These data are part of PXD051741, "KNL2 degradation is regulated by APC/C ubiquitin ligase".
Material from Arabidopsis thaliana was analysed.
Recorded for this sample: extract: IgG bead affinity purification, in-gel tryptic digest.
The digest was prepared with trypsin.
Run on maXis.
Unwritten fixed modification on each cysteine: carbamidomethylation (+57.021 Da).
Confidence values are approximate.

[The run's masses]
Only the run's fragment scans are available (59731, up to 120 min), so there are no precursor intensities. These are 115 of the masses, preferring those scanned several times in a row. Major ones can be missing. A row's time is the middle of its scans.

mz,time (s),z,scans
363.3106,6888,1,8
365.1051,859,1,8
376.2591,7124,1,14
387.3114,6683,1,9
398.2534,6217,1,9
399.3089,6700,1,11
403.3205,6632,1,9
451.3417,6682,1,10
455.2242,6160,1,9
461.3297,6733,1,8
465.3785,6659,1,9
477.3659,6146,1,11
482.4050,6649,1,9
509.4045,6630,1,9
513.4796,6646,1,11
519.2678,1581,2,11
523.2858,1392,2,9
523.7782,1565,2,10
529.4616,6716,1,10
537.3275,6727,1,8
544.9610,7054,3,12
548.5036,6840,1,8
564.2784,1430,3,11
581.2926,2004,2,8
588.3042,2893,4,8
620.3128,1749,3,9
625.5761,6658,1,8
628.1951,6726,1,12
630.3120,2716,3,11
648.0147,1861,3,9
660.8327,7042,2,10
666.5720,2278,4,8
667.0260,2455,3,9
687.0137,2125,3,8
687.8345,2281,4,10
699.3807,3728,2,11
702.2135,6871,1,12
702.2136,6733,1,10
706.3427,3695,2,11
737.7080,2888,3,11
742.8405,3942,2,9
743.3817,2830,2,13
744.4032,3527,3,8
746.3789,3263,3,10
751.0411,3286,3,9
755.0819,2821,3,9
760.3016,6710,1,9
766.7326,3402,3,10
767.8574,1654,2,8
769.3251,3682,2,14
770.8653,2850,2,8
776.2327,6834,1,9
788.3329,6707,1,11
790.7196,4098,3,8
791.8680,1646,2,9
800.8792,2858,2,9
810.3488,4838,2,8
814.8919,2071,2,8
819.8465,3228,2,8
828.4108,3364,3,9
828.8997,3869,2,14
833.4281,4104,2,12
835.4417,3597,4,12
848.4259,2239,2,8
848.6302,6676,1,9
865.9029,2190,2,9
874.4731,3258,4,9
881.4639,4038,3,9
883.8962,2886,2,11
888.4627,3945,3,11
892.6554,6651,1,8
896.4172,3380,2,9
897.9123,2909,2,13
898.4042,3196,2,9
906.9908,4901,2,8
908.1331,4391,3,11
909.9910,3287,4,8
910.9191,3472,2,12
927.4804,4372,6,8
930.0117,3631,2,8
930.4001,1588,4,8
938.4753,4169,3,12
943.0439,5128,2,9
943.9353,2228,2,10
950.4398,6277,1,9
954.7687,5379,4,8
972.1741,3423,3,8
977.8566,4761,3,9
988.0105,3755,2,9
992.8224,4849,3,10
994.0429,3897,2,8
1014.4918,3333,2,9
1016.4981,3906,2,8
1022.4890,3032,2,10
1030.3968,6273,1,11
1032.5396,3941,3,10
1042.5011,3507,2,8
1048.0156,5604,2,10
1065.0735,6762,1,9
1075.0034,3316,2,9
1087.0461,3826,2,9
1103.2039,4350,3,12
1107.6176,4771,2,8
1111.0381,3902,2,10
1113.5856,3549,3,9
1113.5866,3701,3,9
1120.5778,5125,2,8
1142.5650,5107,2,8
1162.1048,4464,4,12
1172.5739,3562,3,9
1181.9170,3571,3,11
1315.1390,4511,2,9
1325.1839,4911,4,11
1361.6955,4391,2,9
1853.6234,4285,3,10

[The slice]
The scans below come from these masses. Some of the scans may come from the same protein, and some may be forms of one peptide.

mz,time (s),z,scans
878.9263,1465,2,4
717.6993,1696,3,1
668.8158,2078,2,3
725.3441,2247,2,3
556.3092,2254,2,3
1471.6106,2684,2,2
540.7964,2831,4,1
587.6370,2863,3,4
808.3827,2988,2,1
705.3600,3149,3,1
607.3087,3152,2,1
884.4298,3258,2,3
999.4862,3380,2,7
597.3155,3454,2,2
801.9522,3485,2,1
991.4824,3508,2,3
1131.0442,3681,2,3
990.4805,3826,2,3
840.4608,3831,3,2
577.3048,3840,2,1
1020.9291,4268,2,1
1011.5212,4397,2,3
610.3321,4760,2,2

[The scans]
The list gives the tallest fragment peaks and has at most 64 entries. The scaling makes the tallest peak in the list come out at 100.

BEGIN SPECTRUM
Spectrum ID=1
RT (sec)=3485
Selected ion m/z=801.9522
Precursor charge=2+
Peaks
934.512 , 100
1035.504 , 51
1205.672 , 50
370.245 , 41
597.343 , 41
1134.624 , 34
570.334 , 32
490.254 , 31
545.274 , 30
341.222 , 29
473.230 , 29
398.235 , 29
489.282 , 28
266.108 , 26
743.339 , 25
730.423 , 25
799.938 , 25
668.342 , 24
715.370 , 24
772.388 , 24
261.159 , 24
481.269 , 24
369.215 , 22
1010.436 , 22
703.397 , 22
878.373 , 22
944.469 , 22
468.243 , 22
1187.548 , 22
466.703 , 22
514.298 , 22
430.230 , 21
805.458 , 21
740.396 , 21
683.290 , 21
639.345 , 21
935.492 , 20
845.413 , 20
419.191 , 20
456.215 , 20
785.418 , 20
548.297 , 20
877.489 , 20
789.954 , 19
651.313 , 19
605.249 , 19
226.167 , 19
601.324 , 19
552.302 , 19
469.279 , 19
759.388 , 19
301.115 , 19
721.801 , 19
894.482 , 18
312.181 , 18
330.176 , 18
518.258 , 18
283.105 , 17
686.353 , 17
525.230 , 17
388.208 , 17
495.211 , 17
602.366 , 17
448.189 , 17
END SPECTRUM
Likeliest peptide: LANVASLGFGAIVSAGR (fairly confident, 90%)
Annotation:
489.282: y(5)
602.366: y(6)
730.423: y(8)
877.489: y(9)
934.512: y(10)
1134.624: y(12)
1205.672: y(13)
398.235: b(4)
469.279: b(5)
370.245: a(4)
341.222: internal-GAIV

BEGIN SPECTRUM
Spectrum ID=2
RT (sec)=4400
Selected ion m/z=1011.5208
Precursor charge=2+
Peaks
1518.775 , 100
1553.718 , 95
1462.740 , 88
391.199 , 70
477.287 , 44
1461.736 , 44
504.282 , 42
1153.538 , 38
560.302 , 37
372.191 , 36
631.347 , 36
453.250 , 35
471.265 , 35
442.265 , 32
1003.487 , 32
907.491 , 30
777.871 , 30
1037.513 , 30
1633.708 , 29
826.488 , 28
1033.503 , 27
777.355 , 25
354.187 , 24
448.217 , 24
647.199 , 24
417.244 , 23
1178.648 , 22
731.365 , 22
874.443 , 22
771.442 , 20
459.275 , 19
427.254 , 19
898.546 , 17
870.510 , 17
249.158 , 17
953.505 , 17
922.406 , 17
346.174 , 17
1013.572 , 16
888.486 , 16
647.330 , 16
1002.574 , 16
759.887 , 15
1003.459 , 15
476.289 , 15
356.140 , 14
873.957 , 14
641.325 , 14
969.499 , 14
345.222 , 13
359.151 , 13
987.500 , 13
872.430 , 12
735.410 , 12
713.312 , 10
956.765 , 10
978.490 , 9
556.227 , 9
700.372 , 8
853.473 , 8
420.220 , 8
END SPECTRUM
Likeliest peptide: YINLGPIVDFCVVDLER (confident, 99%)
Annotation:
417.244: y(3)
631.347: y(5)
1037.513: y(8)
1461.736: y(12)
731.365: y(12)^2
1518.775: y(13)
759.887: y(13)^2
391.199: b(3)
504.282: b(4)
771.442: b(7)
870.510: b(8)
872.430: y(7)-H2O
641.325: b(6)-NH3
853.473: b(8)-NH3
249.158: a(2)
476.289: a(4)
427.254: internal-VVDL

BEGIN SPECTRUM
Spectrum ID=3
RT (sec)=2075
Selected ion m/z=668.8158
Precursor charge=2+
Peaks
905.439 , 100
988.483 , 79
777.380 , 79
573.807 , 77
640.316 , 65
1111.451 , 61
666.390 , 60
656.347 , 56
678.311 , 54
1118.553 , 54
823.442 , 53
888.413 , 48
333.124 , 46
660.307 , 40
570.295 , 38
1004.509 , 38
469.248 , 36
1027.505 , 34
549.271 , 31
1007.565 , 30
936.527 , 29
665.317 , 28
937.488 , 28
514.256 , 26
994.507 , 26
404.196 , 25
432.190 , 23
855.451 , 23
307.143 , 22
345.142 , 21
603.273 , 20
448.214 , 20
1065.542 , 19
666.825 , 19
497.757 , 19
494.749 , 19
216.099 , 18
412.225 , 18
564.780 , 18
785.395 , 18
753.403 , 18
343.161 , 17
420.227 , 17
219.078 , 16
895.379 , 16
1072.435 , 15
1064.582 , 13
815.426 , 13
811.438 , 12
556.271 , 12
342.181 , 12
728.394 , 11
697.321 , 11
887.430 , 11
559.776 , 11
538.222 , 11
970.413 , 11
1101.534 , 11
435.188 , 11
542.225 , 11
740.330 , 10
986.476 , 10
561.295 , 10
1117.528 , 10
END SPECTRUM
Likeliest peptide: SMNVQVEELCK (confident, 99%)
Annotation:
307.143: y(2)
420.227: y(3)
549.271: y(4)
678.311: y(5)
777.380: y(6)
905.439: y(7)
1004.509: y(8)
1118.553: y(9)
559.776: y(9)^2
219.078: b(2)
333.124: b(3)
432.190: b(4)
887.430: y(7)-H2O
888.413: y(7)-NH3
1101.534: y(9)-NH3
404.196: a(4)
660.307: prec-NH3^2

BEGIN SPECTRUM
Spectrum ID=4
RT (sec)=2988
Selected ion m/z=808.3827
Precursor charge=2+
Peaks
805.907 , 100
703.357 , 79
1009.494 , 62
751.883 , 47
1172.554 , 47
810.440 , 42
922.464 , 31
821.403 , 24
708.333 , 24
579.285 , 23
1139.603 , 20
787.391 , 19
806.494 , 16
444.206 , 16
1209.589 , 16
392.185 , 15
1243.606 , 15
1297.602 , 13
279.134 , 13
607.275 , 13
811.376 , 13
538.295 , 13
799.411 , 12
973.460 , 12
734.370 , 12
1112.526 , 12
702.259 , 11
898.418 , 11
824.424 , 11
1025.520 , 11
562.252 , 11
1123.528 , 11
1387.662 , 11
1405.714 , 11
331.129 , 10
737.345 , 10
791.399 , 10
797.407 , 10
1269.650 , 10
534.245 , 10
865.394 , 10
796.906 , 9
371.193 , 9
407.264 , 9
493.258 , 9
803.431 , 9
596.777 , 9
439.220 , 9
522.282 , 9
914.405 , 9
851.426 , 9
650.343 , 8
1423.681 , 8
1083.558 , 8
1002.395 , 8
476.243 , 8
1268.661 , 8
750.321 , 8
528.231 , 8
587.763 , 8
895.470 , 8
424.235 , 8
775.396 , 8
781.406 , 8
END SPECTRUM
Likeliest peptide: LDSGAYSTLEQFER (confident, 99%)
Annotation:
579.285: y(4)
708.333: y(5)
821.403: y(6)
922.464: y(7)
1009.494: y(8)
1172.554: y(9)
1243.606: y(10)
1387.662: y(12)
444.206: b(5)
607.275: b(6)
562.252: y(4)-NH3
371.193: internal-LEQ
Looks chimeric with: LPHELNVYQDIFK (2+, m/z 808.43): y(3) 407.264, y(9) 1139.603, b(10) 1209.589, y(10) 1268.661, y(11) 1405.714

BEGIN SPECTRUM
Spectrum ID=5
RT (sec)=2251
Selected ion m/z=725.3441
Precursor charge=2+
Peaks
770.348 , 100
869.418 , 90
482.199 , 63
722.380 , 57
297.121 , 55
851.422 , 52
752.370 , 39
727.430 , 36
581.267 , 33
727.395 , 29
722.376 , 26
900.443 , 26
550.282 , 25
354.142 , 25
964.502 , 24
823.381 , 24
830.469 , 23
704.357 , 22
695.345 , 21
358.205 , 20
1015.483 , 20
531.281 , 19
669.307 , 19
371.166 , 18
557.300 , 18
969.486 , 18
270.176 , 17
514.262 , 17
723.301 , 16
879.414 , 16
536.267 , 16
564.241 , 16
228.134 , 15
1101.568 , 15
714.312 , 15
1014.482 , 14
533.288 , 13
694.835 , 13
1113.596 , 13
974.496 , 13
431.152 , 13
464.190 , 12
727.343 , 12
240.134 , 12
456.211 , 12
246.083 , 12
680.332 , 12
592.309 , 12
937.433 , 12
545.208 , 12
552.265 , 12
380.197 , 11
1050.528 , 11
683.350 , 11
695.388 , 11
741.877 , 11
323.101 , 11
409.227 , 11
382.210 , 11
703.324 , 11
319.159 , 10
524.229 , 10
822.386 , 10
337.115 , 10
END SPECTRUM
Likeliest peptide: [Gln->pyro-Glu]-QGQGQVVTCSGAFK (fairly confident, 90%)
Annotation:
669.307: y(6)
770.348: y(7)
869.418: y(8)
297.121: b(3)
354.142: b(4)
482.199: b(5)
581.267: b(6)
680.332: b(7)
851.422: y(8)-H2O
337.115: b(4)-NH3
464.190: b(5)-H2O
564.241: b(6)-NH3
371.166: internal-GQGQ

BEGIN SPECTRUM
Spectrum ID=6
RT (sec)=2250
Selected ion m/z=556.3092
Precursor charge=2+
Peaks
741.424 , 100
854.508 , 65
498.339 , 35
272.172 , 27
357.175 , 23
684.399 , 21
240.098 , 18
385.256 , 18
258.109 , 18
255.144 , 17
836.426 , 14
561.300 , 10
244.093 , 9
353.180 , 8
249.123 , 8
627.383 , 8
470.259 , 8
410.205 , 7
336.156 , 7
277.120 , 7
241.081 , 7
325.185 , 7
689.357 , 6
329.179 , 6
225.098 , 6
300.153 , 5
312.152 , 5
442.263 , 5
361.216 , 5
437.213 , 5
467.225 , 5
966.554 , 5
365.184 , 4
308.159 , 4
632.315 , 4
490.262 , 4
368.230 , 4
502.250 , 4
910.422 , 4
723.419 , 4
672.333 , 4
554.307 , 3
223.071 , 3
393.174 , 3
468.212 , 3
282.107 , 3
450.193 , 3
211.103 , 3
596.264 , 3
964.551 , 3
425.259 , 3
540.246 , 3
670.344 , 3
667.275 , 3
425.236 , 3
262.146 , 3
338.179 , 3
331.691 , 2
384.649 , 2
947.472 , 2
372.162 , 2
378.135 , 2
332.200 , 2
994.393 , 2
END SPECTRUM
Likeliest peptide: EQLGGEIIPR (confident, 99%)
Annotation:
272.172: y(2)
385.256: y(3)
498.339: y(4)
627.383: y(5)
684.399: y(6)
741.424: y(7)
854.508: y(8)
258.109: b(2)
255.144: y(2)-NH3
368.230: y(3)-NH3
723.419: y(7)-H2O
964.551: y(9)-H2O
240.098: b(2)-H2O
241.081: b(2)-NH3
353.180: b(3)-H2O
410.205: b(4)-H2O
467.225: b(5)-H2O
468.212: b(5)-NH3
596.264: b(6)-H2O
244.093: internal-GGE
300.153: internal-GEI
357.175: internal-LGGE

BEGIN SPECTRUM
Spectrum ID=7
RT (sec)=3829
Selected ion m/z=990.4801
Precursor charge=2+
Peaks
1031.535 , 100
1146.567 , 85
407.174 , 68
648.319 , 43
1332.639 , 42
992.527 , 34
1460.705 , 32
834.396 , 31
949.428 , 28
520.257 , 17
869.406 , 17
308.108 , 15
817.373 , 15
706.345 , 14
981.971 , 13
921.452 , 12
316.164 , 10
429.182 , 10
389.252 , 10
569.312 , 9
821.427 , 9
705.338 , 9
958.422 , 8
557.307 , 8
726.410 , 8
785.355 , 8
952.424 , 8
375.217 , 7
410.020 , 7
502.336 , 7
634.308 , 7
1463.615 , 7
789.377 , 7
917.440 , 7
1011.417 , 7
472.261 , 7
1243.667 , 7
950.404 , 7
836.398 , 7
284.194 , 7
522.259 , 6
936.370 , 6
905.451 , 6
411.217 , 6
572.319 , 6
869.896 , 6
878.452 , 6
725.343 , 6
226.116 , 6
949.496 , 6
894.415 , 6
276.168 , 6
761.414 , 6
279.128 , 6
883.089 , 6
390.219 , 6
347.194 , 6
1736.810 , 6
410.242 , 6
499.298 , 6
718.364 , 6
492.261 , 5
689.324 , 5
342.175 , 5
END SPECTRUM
Likeliest peptide: FCVLQWDPESSELITR (confident, 99%)
Annotation:
276.168: y(2)
389.252: y(3)
502.336: y(4)
1031.535: y(9)
1146.567: y(10)
1332.639: y(11)
1460.705: y(12)
308.108: b(2)
407.174: b(3)
520.257: b(4)
648.319: b(5)
834.396: b(6)
949.428: b(7)
817.373: b(6)-NH3
981.971: prec-NH3^2

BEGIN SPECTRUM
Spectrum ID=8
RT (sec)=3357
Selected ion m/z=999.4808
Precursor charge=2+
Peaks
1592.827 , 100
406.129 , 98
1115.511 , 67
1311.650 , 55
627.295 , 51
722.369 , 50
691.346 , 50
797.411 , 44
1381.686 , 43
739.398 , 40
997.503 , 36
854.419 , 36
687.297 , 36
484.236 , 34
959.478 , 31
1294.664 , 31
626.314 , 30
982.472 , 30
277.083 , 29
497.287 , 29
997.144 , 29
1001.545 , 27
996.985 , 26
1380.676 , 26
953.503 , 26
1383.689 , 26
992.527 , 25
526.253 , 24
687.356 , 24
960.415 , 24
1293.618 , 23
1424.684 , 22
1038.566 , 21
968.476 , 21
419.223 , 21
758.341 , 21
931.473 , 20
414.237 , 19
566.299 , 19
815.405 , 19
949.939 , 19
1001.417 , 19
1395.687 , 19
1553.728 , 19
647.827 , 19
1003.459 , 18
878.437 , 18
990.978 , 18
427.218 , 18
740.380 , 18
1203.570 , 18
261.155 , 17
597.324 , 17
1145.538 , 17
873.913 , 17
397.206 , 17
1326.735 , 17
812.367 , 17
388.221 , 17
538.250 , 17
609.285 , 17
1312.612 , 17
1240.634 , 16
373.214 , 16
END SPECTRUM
Likeliest peptide: M[Oxidation]EEPIAADSPYVLFSANK (fairly confident, 90%)
Annotation:
261.155: y(2)
419.223: y(4)
566.299: y(5)
1038.566: y(9)
1240.634: y(11)
1311.650: y(12)
1592.827: y(15)
277.083: b(2)
406.129: b(3)
687.297: b(6)
758.341: b(7)
960.415: b(9)
647.827: y(12)-NH3^2
739.398: y(14)-H2O^2
990.978: prec-NH3^2

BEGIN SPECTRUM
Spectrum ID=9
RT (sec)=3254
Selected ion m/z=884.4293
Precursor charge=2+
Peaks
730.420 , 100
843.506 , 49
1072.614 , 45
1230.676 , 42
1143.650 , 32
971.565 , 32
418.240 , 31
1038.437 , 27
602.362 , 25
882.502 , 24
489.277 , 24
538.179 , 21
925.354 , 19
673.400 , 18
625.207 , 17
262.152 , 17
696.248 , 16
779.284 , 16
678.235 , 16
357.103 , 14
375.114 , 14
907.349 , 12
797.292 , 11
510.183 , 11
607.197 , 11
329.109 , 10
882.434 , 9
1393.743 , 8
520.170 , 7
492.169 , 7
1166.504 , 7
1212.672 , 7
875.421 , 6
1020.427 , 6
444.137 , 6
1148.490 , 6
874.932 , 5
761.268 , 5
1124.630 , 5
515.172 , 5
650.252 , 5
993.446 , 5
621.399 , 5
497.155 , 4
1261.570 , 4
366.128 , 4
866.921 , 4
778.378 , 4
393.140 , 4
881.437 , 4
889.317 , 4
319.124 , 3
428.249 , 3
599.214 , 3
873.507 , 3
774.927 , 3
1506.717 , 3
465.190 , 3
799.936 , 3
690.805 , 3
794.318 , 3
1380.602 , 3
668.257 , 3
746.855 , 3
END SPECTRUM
Likeliest peptide: no reliable match

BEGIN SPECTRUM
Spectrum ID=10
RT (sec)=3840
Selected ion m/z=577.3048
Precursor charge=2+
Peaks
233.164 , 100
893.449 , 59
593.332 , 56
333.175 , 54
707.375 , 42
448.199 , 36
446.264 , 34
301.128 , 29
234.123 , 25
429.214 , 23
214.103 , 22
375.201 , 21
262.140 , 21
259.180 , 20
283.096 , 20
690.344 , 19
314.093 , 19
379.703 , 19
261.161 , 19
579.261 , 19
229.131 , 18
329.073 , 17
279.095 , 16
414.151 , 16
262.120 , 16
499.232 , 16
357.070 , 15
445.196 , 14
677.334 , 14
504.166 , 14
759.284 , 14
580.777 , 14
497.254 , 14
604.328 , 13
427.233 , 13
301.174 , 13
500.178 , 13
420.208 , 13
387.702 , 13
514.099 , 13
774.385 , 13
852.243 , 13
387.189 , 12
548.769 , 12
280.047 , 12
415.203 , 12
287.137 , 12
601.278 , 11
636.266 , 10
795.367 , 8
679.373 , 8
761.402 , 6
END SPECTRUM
Likeliest peptide: FLWNFLADK (confident, 99%)
Annotation:
262.140: y(2)
333.175: y(3)
446.264: y(4)
593.332: y(5)
707.375: y(6)
893.449: y(7)
261.161: b(2)
690.344: b(5)-H2O
233.164: a(2)
375.201: internal-NFL
448.199: internal-WNF

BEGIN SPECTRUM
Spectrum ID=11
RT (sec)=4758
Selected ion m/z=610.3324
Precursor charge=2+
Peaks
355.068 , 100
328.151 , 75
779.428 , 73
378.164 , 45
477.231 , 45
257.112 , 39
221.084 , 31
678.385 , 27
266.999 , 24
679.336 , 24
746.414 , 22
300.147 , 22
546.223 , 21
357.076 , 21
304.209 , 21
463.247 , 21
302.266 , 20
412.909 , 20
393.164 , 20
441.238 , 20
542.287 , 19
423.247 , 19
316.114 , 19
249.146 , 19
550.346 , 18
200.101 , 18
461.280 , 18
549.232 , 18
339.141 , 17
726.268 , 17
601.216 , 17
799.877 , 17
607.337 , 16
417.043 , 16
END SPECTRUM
Likeliest peptide: [Acetyl]-VDAITEFVVGK (fairly confident, 90%)
Annotation:
678.385: y(6)
779.428: y(7)
257.112: b(2)
328.151: b(3)
441.238: b(4)
542.287: b(5)
378.164: internal-TEF

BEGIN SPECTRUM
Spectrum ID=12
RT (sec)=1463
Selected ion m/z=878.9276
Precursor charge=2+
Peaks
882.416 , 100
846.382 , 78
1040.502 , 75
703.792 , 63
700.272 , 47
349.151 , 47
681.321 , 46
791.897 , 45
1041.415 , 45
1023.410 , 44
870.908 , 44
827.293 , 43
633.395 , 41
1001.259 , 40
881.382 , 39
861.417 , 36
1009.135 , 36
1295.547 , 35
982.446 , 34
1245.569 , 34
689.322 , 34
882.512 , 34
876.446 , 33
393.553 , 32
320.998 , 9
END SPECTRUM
Likeliest peptide: unknown

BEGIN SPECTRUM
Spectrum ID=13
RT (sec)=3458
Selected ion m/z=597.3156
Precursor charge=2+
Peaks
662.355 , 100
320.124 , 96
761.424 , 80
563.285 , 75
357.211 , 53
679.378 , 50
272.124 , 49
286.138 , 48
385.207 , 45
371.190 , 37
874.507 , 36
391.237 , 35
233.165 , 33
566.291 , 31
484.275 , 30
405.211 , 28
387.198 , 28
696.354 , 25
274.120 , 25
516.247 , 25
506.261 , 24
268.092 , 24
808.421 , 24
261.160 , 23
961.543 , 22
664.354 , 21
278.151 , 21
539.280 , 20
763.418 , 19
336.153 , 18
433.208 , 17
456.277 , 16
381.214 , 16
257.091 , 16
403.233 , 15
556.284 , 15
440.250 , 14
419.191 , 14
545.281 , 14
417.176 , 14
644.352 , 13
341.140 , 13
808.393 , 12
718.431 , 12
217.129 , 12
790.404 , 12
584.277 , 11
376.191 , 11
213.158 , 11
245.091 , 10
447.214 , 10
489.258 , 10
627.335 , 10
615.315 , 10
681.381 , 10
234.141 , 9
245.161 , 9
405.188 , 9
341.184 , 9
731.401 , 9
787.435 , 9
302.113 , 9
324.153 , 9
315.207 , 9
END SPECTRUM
Likeliest peptide: GDFIVVGDLMK (confident, 99%)
Annotation:
278.151: y(2)
391.237: y(3)
506.261: y(4)
563.285: y(5)
662.355: y(6)
761.424: y(7)
381.214: y(7)^2
874.507: y(8)
320.124: b(3)
433.208: b(4)
302.113: b(3)-H2O
405.211: a(4)
272.124: internal-VGD
286.138: internal-GDL
371.190: internal-VVGD
385.207: internal-VGDL

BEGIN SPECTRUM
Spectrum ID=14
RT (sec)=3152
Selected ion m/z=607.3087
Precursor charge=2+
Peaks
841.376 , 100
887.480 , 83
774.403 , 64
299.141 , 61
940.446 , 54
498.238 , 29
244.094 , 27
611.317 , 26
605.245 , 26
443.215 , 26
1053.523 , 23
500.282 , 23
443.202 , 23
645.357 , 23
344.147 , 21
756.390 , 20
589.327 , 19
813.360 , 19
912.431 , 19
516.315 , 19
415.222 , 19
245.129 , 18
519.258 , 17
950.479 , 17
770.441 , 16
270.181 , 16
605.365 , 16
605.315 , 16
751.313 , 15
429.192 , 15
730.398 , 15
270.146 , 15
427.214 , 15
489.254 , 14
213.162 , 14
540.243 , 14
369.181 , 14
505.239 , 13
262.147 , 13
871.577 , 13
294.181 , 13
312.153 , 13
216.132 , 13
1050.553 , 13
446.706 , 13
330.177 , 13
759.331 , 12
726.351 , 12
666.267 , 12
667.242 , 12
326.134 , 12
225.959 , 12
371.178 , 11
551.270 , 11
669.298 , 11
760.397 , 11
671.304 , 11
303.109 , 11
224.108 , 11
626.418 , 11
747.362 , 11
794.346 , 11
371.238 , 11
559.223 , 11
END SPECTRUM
Likeliest peptide: YYIEELIDR (fairly confident, 95%)
Annotation:
516.315: y(4)
645.357: y(5)
774.403: y(6)
887.480: y(7)
1050.553: y(8)
756.390: y(6)-H2O
299.141: a(2)

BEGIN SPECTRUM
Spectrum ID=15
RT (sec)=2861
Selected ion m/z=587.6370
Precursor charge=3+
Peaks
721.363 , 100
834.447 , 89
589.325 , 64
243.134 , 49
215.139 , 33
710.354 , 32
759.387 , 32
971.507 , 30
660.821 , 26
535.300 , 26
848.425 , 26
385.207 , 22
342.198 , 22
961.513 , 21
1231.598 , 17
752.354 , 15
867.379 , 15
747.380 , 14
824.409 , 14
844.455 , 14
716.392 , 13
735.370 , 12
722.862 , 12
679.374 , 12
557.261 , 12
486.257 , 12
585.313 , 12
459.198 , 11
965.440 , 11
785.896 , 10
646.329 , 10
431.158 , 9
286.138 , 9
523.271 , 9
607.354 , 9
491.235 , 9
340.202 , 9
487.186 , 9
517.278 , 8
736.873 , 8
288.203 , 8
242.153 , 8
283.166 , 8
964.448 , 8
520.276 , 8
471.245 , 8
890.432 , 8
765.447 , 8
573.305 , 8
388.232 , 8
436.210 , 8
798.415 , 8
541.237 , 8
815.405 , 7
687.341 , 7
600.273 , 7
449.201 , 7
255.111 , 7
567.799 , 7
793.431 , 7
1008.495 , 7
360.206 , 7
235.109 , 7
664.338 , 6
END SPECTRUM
Likeliest peptide: LEVVGEYHLGEFVNR (confident, 99%)
Annotation:
388.232: y(3)
535.300: y(4)
664.338: y(5)
721.363: y(6)
834.447: y(7)
971.507: y(8)
486.257: y(8)^2
660.821: y(11)^2
710.354: y(12)^2
824.409: y(14)^2
243.134: b(2)
342.198: b(3)
687.341: b(12)^2
736.873: b(13)^2
646.329: y(5)-H2O
815.405: y(14)-H2O^2
215.139: a(2)
286.138: internal-VGE
385.207: internal-EVVG
449.201: internal-VGEY

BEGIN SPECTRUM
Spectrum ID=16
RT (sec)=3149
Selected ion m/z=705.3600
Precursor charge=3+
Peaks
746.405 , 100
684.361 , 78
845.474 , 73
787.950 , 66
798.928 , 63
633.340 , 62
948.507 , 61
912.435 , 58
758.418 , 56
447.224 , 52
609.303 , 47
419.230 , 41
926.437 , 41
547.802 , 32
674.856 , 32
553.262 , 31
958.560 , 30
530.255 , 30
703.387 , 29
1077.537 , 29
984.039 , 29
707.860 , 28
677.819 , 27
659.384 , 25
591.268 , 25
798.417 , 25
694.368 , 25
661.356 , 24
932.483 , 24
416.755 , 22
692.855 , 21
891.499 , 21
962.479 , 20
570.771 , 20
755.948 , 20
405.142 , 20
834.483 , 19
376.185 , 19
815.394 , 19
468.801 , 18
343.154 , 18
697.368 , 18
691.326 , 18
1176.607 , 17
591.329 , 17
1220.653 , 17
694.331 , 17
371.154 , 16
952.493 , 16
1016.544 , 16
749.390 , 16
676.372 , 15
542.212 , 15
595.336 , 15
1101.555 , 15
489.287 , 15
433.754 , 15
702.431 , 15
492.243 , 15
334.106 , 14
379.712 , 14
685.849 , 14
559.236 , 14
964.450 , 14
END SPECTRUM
Likeliest peptide: M[Oxidation]ADALVIAHVGGTALWESTR (confident, 99%)
Annotation:
492.243: y(4)
1077.537: y(10)
1176.607: y(11)
692.855: y(13)^2
749.390: y(14)^2
798.928: y(15)^2
948.507: y(18)^2
984.039: y(19)^2
334.106: b(3)
405.142: b(4)

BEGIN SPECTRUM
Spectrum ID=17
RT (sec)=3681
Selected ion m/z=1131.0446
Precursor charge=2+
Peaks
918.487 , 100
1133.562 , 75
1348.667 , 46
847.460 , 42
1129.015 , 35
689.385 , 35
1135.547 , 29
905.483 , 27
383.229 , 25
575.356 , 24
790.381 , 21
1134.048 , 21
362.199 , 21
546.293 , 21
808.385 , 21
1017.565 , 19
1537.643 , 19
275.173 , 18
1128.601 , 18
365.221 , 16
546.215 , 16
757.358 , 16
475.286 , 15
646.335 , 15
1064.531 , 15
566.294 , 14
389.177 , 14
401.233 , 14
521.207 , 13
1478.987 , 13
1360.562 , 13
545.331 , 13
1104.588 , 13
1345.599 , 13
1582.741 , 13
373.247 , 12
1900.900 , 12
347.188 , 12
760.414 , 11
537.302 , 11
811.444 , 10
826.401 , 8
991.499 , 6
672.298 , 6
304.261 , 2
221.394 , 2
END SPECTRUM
Likeliest peptide: TVSIYDFSEDSVASADVISGAK (confident, 99%)
Annotation:
275.173: y(3)
362.199: y(4)
475.286: y(5)
689.385: y(7)
760.414: y(8)
847.460: y(9)
918.487: y(10)
1017.565: y(11)
1104.588: y(12)
1348.667: y(14)
1582.741: y(16)
401.233: b(4)
826.401: b(7)
383.229: b(4)-H2O
546.293: b(5)-H2O
808.385: b(7)-H2O
373.247: a(4)

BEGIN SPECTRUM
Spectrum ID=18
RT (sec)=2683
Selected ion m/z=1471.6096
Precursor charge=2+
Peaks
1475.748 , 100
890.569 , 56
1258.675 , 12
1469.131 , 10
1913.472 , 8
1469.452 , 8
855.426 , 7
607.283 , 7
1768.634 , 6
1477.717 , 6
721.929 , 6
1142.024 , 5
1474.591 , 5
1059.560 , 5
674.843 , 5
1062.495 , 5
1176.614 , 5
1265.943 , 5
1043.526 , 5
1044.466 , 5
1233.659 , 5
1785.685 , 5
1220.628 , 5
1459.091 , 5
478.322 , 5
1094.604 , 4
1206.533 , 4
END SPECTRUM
Likeliest peptide: GEETQEM[Oxidation]QEEEEESSDPVFDNAIQR (tentative, 60%)
Annotation:
1059.560: y(9)
1477.717: y(13)
1768.634: b(15)

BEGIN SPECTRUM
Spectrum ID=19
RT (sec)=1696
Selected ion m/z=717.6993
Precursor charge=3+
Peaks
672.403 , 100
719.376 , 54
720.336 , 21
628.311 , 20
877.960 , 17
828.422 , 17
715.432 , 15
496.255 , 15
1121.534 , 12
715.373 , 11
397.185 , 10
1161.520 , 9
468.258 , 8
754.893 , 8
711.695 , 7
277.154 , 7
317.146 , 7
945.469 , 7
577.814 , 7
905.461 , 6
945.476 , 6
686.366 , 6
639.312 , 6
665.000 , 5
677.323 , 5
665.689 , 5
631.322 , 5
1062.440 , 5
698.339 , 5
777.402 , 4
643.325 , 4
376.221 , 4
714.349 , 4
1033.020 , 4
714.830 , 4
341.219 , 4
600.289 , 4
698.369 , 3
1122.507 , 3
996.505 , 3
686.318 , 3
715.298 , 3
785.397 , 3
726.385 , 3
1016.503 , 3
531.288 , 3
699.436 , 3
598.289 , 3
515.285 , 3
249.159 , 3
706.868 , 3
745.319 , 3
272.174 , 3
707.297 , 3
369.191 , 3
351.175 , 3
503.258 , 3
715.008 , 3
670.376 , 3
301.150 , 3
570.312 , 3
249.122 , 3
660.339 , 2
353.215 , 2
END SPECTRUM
Likeliest peptide: SATHVFAASDRPTVIYSSNK (fairly confident, 90%)
Annotation:
598.289: y(5)
719.376: y(13)^2
754.893: y(14)^2
828.422: y(15)^2
877.960: y(16)^2
397.185: b(4)
496.255: b(5)
643.325: b(6)
714.349: b(7)
785.397: b(8)
777.402: b(15)^2
631.322: y(11)-H2O^2
369.191: a(4)
468.258: a(5)
686.366: a(7)
711.695: prec-H2O^3

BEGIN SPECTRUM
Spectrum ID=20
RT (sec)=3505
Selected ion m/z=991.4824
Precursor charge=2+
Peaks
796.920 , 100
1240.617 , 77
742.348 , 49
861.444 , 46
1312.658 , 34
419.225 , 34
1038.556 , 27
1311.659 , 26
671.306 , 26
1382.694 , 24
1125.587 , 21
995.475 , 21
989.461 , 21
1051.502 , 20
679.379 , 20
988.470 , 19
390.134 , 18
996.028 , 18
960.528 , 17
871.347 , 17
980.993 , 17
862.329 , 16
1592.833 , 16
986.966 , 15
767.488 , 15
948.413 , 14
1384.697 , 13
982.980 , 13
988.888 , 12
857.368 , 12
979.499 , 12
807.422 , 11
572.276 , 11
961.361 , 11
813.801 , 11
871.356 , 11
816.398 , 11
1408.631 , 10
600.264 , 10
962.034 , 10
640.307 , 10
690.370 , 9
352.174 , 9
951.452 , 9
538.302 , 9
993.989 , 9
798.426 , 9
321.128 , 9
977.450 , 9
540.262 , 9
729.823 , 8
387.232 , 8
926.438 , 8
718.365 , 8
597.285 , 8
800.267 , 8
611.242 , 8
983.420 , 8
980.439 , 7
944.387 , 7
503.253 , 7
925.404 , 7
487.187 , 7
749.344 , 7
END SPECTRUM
Against scan 8, this peptide measures about 16.00 Da lighter. Recurring here: that scan's y(4), y(9), y(11), y(12) and y(15). Shifted by that mass: scan 8's b(3) to 390.134, b(6) to 671.306, b(7) to 742.348.
Likeliest peptide: MEEPIAADSPYVLFSANK (confident, 99%)
Annotation:
419.225: y(4)
679.379: y(6)
1038.556: y(9)
1125.587: y(10)
1240.617: y(11)
1311.659: y(12)
1382.694: y(13)
1592.833: y(15)
796.920: y(15)^2
861.444: y(16)^2
390.134: b(3)
487.187: b(4)
600.264: b(5)
671.306: b(6)
742.348: b(7)
857.368: b(8)
944.387: b(9)
572.276: a(5)
982.980: prec-NH3^2
1312.658: y(12) M+1

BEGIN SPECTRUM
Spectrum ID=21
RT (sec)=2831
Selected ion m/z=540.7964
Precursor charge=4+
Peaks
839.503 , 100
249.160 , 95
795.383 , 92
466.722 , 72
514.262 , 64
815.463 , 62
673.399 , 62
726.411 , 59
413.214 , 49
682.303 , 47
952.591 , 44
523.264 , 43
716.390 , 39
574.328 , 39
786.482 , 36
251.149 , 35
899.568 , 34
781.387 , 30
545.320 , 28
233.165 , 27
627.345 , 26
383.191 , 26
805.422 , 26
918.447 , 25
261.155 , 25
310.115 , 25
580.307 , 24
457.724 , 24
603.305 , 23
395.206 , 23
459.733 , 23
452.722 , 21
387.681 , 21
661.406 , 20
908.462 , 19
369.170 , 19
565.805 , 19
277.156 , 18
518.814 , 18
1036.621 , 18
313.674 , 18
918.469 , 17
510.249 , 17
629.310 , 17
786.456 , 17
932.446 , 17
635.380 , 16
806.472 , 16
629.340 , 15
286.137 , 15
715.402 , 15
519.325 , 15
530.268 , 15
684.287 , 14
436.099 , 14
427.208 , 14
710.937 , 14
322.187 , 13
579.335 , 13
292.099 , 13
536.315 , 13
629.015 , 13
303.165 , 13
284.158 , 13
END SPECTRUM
Likeliest peptide: YLLGDHAGMIHLLVITHEK (confident, 99%)
Annotation:
413.214: y(3)
514.262: y(4)
627.345: y(5)
726.411: y(6)
839.503: y(7)
952.591: y(8)
545.320: y(9)^2
277.156: b(2)
629.015: b(17)^3
395.206: y(3)-H2O
536.315: y(9)-H2O^2
249.160: a(2)
286.137: internal-LGD
310.115: internal-GDH

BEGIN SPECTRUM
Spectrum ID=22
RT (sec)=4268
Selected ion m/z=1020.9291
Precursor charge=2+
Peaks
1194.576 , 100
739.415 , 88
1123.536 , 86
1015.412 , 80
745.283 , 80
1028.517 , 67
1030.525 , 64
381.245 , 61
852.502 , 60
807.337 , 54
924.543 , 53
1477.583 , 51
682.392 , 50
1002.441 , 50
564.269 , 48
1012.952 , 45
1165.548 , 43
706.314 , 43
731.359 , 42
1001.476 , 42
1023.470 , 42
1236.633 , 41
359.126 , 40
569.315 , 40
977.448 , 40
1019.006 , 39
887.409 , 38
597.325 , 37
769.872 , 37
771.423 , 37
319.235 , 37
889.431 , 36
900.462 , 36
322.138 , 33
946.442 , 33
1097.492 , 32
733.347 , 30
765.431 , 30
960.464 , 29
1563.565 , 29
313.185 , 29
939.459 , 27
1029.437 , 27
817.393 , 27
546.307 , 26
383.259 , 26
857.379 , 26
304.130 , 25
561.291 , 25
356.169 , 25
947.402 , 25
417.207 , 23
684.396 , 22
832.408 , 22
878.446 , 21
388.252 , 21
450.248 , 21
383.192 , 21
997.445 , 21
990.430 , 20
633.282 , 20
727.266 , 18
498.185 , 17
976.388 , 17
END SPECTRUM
Likeliest peptide: SSFIEFDEASFCEWMR (tentative, 60%)
Annotation:
1015.412: y(7)
1477.583: y(11)
322.138: b(3)
564.269: b(5)
304.130: b(3)-H2O
417.207: b(4)-H2O

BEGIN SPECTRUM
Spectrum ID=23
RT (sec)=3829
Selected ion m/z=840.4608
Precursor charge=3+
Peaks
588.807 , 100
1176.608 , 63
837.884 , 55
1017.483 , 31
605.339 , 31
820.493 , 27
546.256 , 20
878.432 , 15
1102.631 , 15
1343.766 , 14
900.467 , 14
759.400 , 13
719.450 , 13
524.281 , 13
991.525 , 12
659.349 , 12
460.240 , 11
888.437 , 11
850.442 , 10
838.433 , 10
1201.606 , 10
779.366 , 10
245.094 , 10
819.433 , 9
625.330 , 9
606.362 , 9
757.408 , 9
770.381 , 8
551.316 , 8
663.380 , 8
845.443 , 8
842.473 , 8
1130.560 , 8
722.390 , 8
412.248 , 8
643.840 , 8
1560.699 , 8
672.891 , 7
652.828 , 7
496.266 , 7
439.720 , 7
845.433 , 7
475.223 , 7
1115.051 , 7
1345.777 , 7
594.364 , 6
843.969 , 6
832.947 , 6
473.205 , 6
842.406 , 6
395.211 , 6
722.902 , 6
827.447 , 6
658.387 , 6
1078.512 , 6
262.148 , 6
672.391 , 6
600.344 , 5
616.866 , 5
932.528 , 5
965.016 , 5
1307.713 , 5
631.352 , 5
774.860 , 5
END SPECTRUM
Likeliest peptide: IEIHLLTPQGLQPM[Oxidation]LDVPIYGR (fairly confident, 90%)
Annotation:
395.211: y(3)
605.339: y(5)
819.433: y(7)
932.528: y(8)
1176.608: y(10)
588.807: y(10)^2
652.828: y(11)^2
850.442: y(15)^2
606.362: b(5)
719.450: b(6)
820.493: b(7)
1102.631: b(10)
1343.766: b(12)
672.391: b(12)^2
643.840: y(11)-H2O^2
663.380: b(12)-H2O^2
842.473: b(15)-NH3^2
245.094: internal-PM[Oxidation]
473.205: internal-PM[Oxidation]LD
475.223: internal-M[Oxidation]LDV
524.281: internal-PQGLQ
672.891: b(12)^2 M+1

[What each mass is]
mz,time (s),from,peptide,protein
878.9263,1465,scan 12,unknown,-
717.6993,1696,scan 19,SATHVFAASDRPTVIYSSNK,DDB1A
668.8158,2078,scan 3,SMNVQVEELCK,DDB1A
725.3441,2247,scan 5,[Gln->pyro-Glu]-QGQGQVVTCSGAFK,DDB1A
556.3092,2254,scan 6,EQLGGEIIPR,DDB1A
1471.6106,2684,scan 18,GEETQEM[Oxidation]QEEEEESSDPVFDNAIQR (uncertain),"SEC31B, if the peptide is right"
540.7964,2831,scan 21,YLLGDHAGMIHLLVITHEK,DDB1A
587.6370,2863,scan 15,LEVVGEYHLGEFVNR,DDB1A
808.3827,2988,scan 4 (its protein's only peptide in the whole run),LDSGAYSTLEQFER,Bromo domain-containing protein (A0A5S9VDK4) (rests on one peptide)
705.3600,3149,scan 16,M[Oxidation]ADALVIAHVGGTALWESTR,SEC31B
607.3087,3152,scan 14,YYIEELIDR,RPP13
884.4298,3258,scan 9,unknown,-
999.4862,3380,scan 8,M[Oxidation]EEPIAADSPYVLFSANK,SEC23A
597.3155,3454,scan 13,GDFIVVGDLMK,DDB1A
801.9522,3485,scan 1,LANVASLGFGAIVSAGR,SEC23A
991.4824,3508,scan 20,MEEPIAADSPYVLFSANK,SEC23A
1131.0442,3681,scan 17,TVSIYDFSEDSVASADVISGAK,SEC23A
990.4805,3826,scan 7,FCVLQWDPESSELITR,DDB1A
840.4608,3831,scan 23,IEIHLLTPQGLQPM[Oxidation]LDVPIYGR,DDB1A
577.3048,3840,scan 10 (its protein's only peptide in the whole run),FLWNFLADK,At3g52640/At3g52650 (rests on one peptide)
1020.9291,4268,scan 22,SSFIEFDEASFCEWMR (uncertain),"SEC23A, if the peptide is right"
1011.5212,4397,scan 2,YINLGPIVDFCVVDLER,DDB1A
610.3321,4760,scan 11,[Acetyl]-VDAITEFVVGK,RPP13 (or a close relative)

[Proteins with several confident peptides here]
- Scans 1, 8, 17 and 20: 3 peptides of Protein transport protein SEC23 A (SEC23A, Q84WV4). These scans cover residues 148-165, 172-188 and 323-344 of its 880 residues. Scan 22 may belong here too.
- Scans 2, 3, 5, 6, 7, 13, 15, 19, 21 and 23: 10 peptides of DNA damage-binding protein 1a (DDB1A, Q9M0V3). These scans cover residues 40-61, 87-102, 268-286, 345-375, 574-583, 639-658, 877-887, 951-965 and 1069-1079 of its 1088 residues.
- Scans 11 and 14: 2 peptides of Disease resistance protein RPP13 (RPP13, Q9M667). These scans cover residues 2-12 and 462-470 of its 835 residues. 1 of the peptides could also come from a close relative.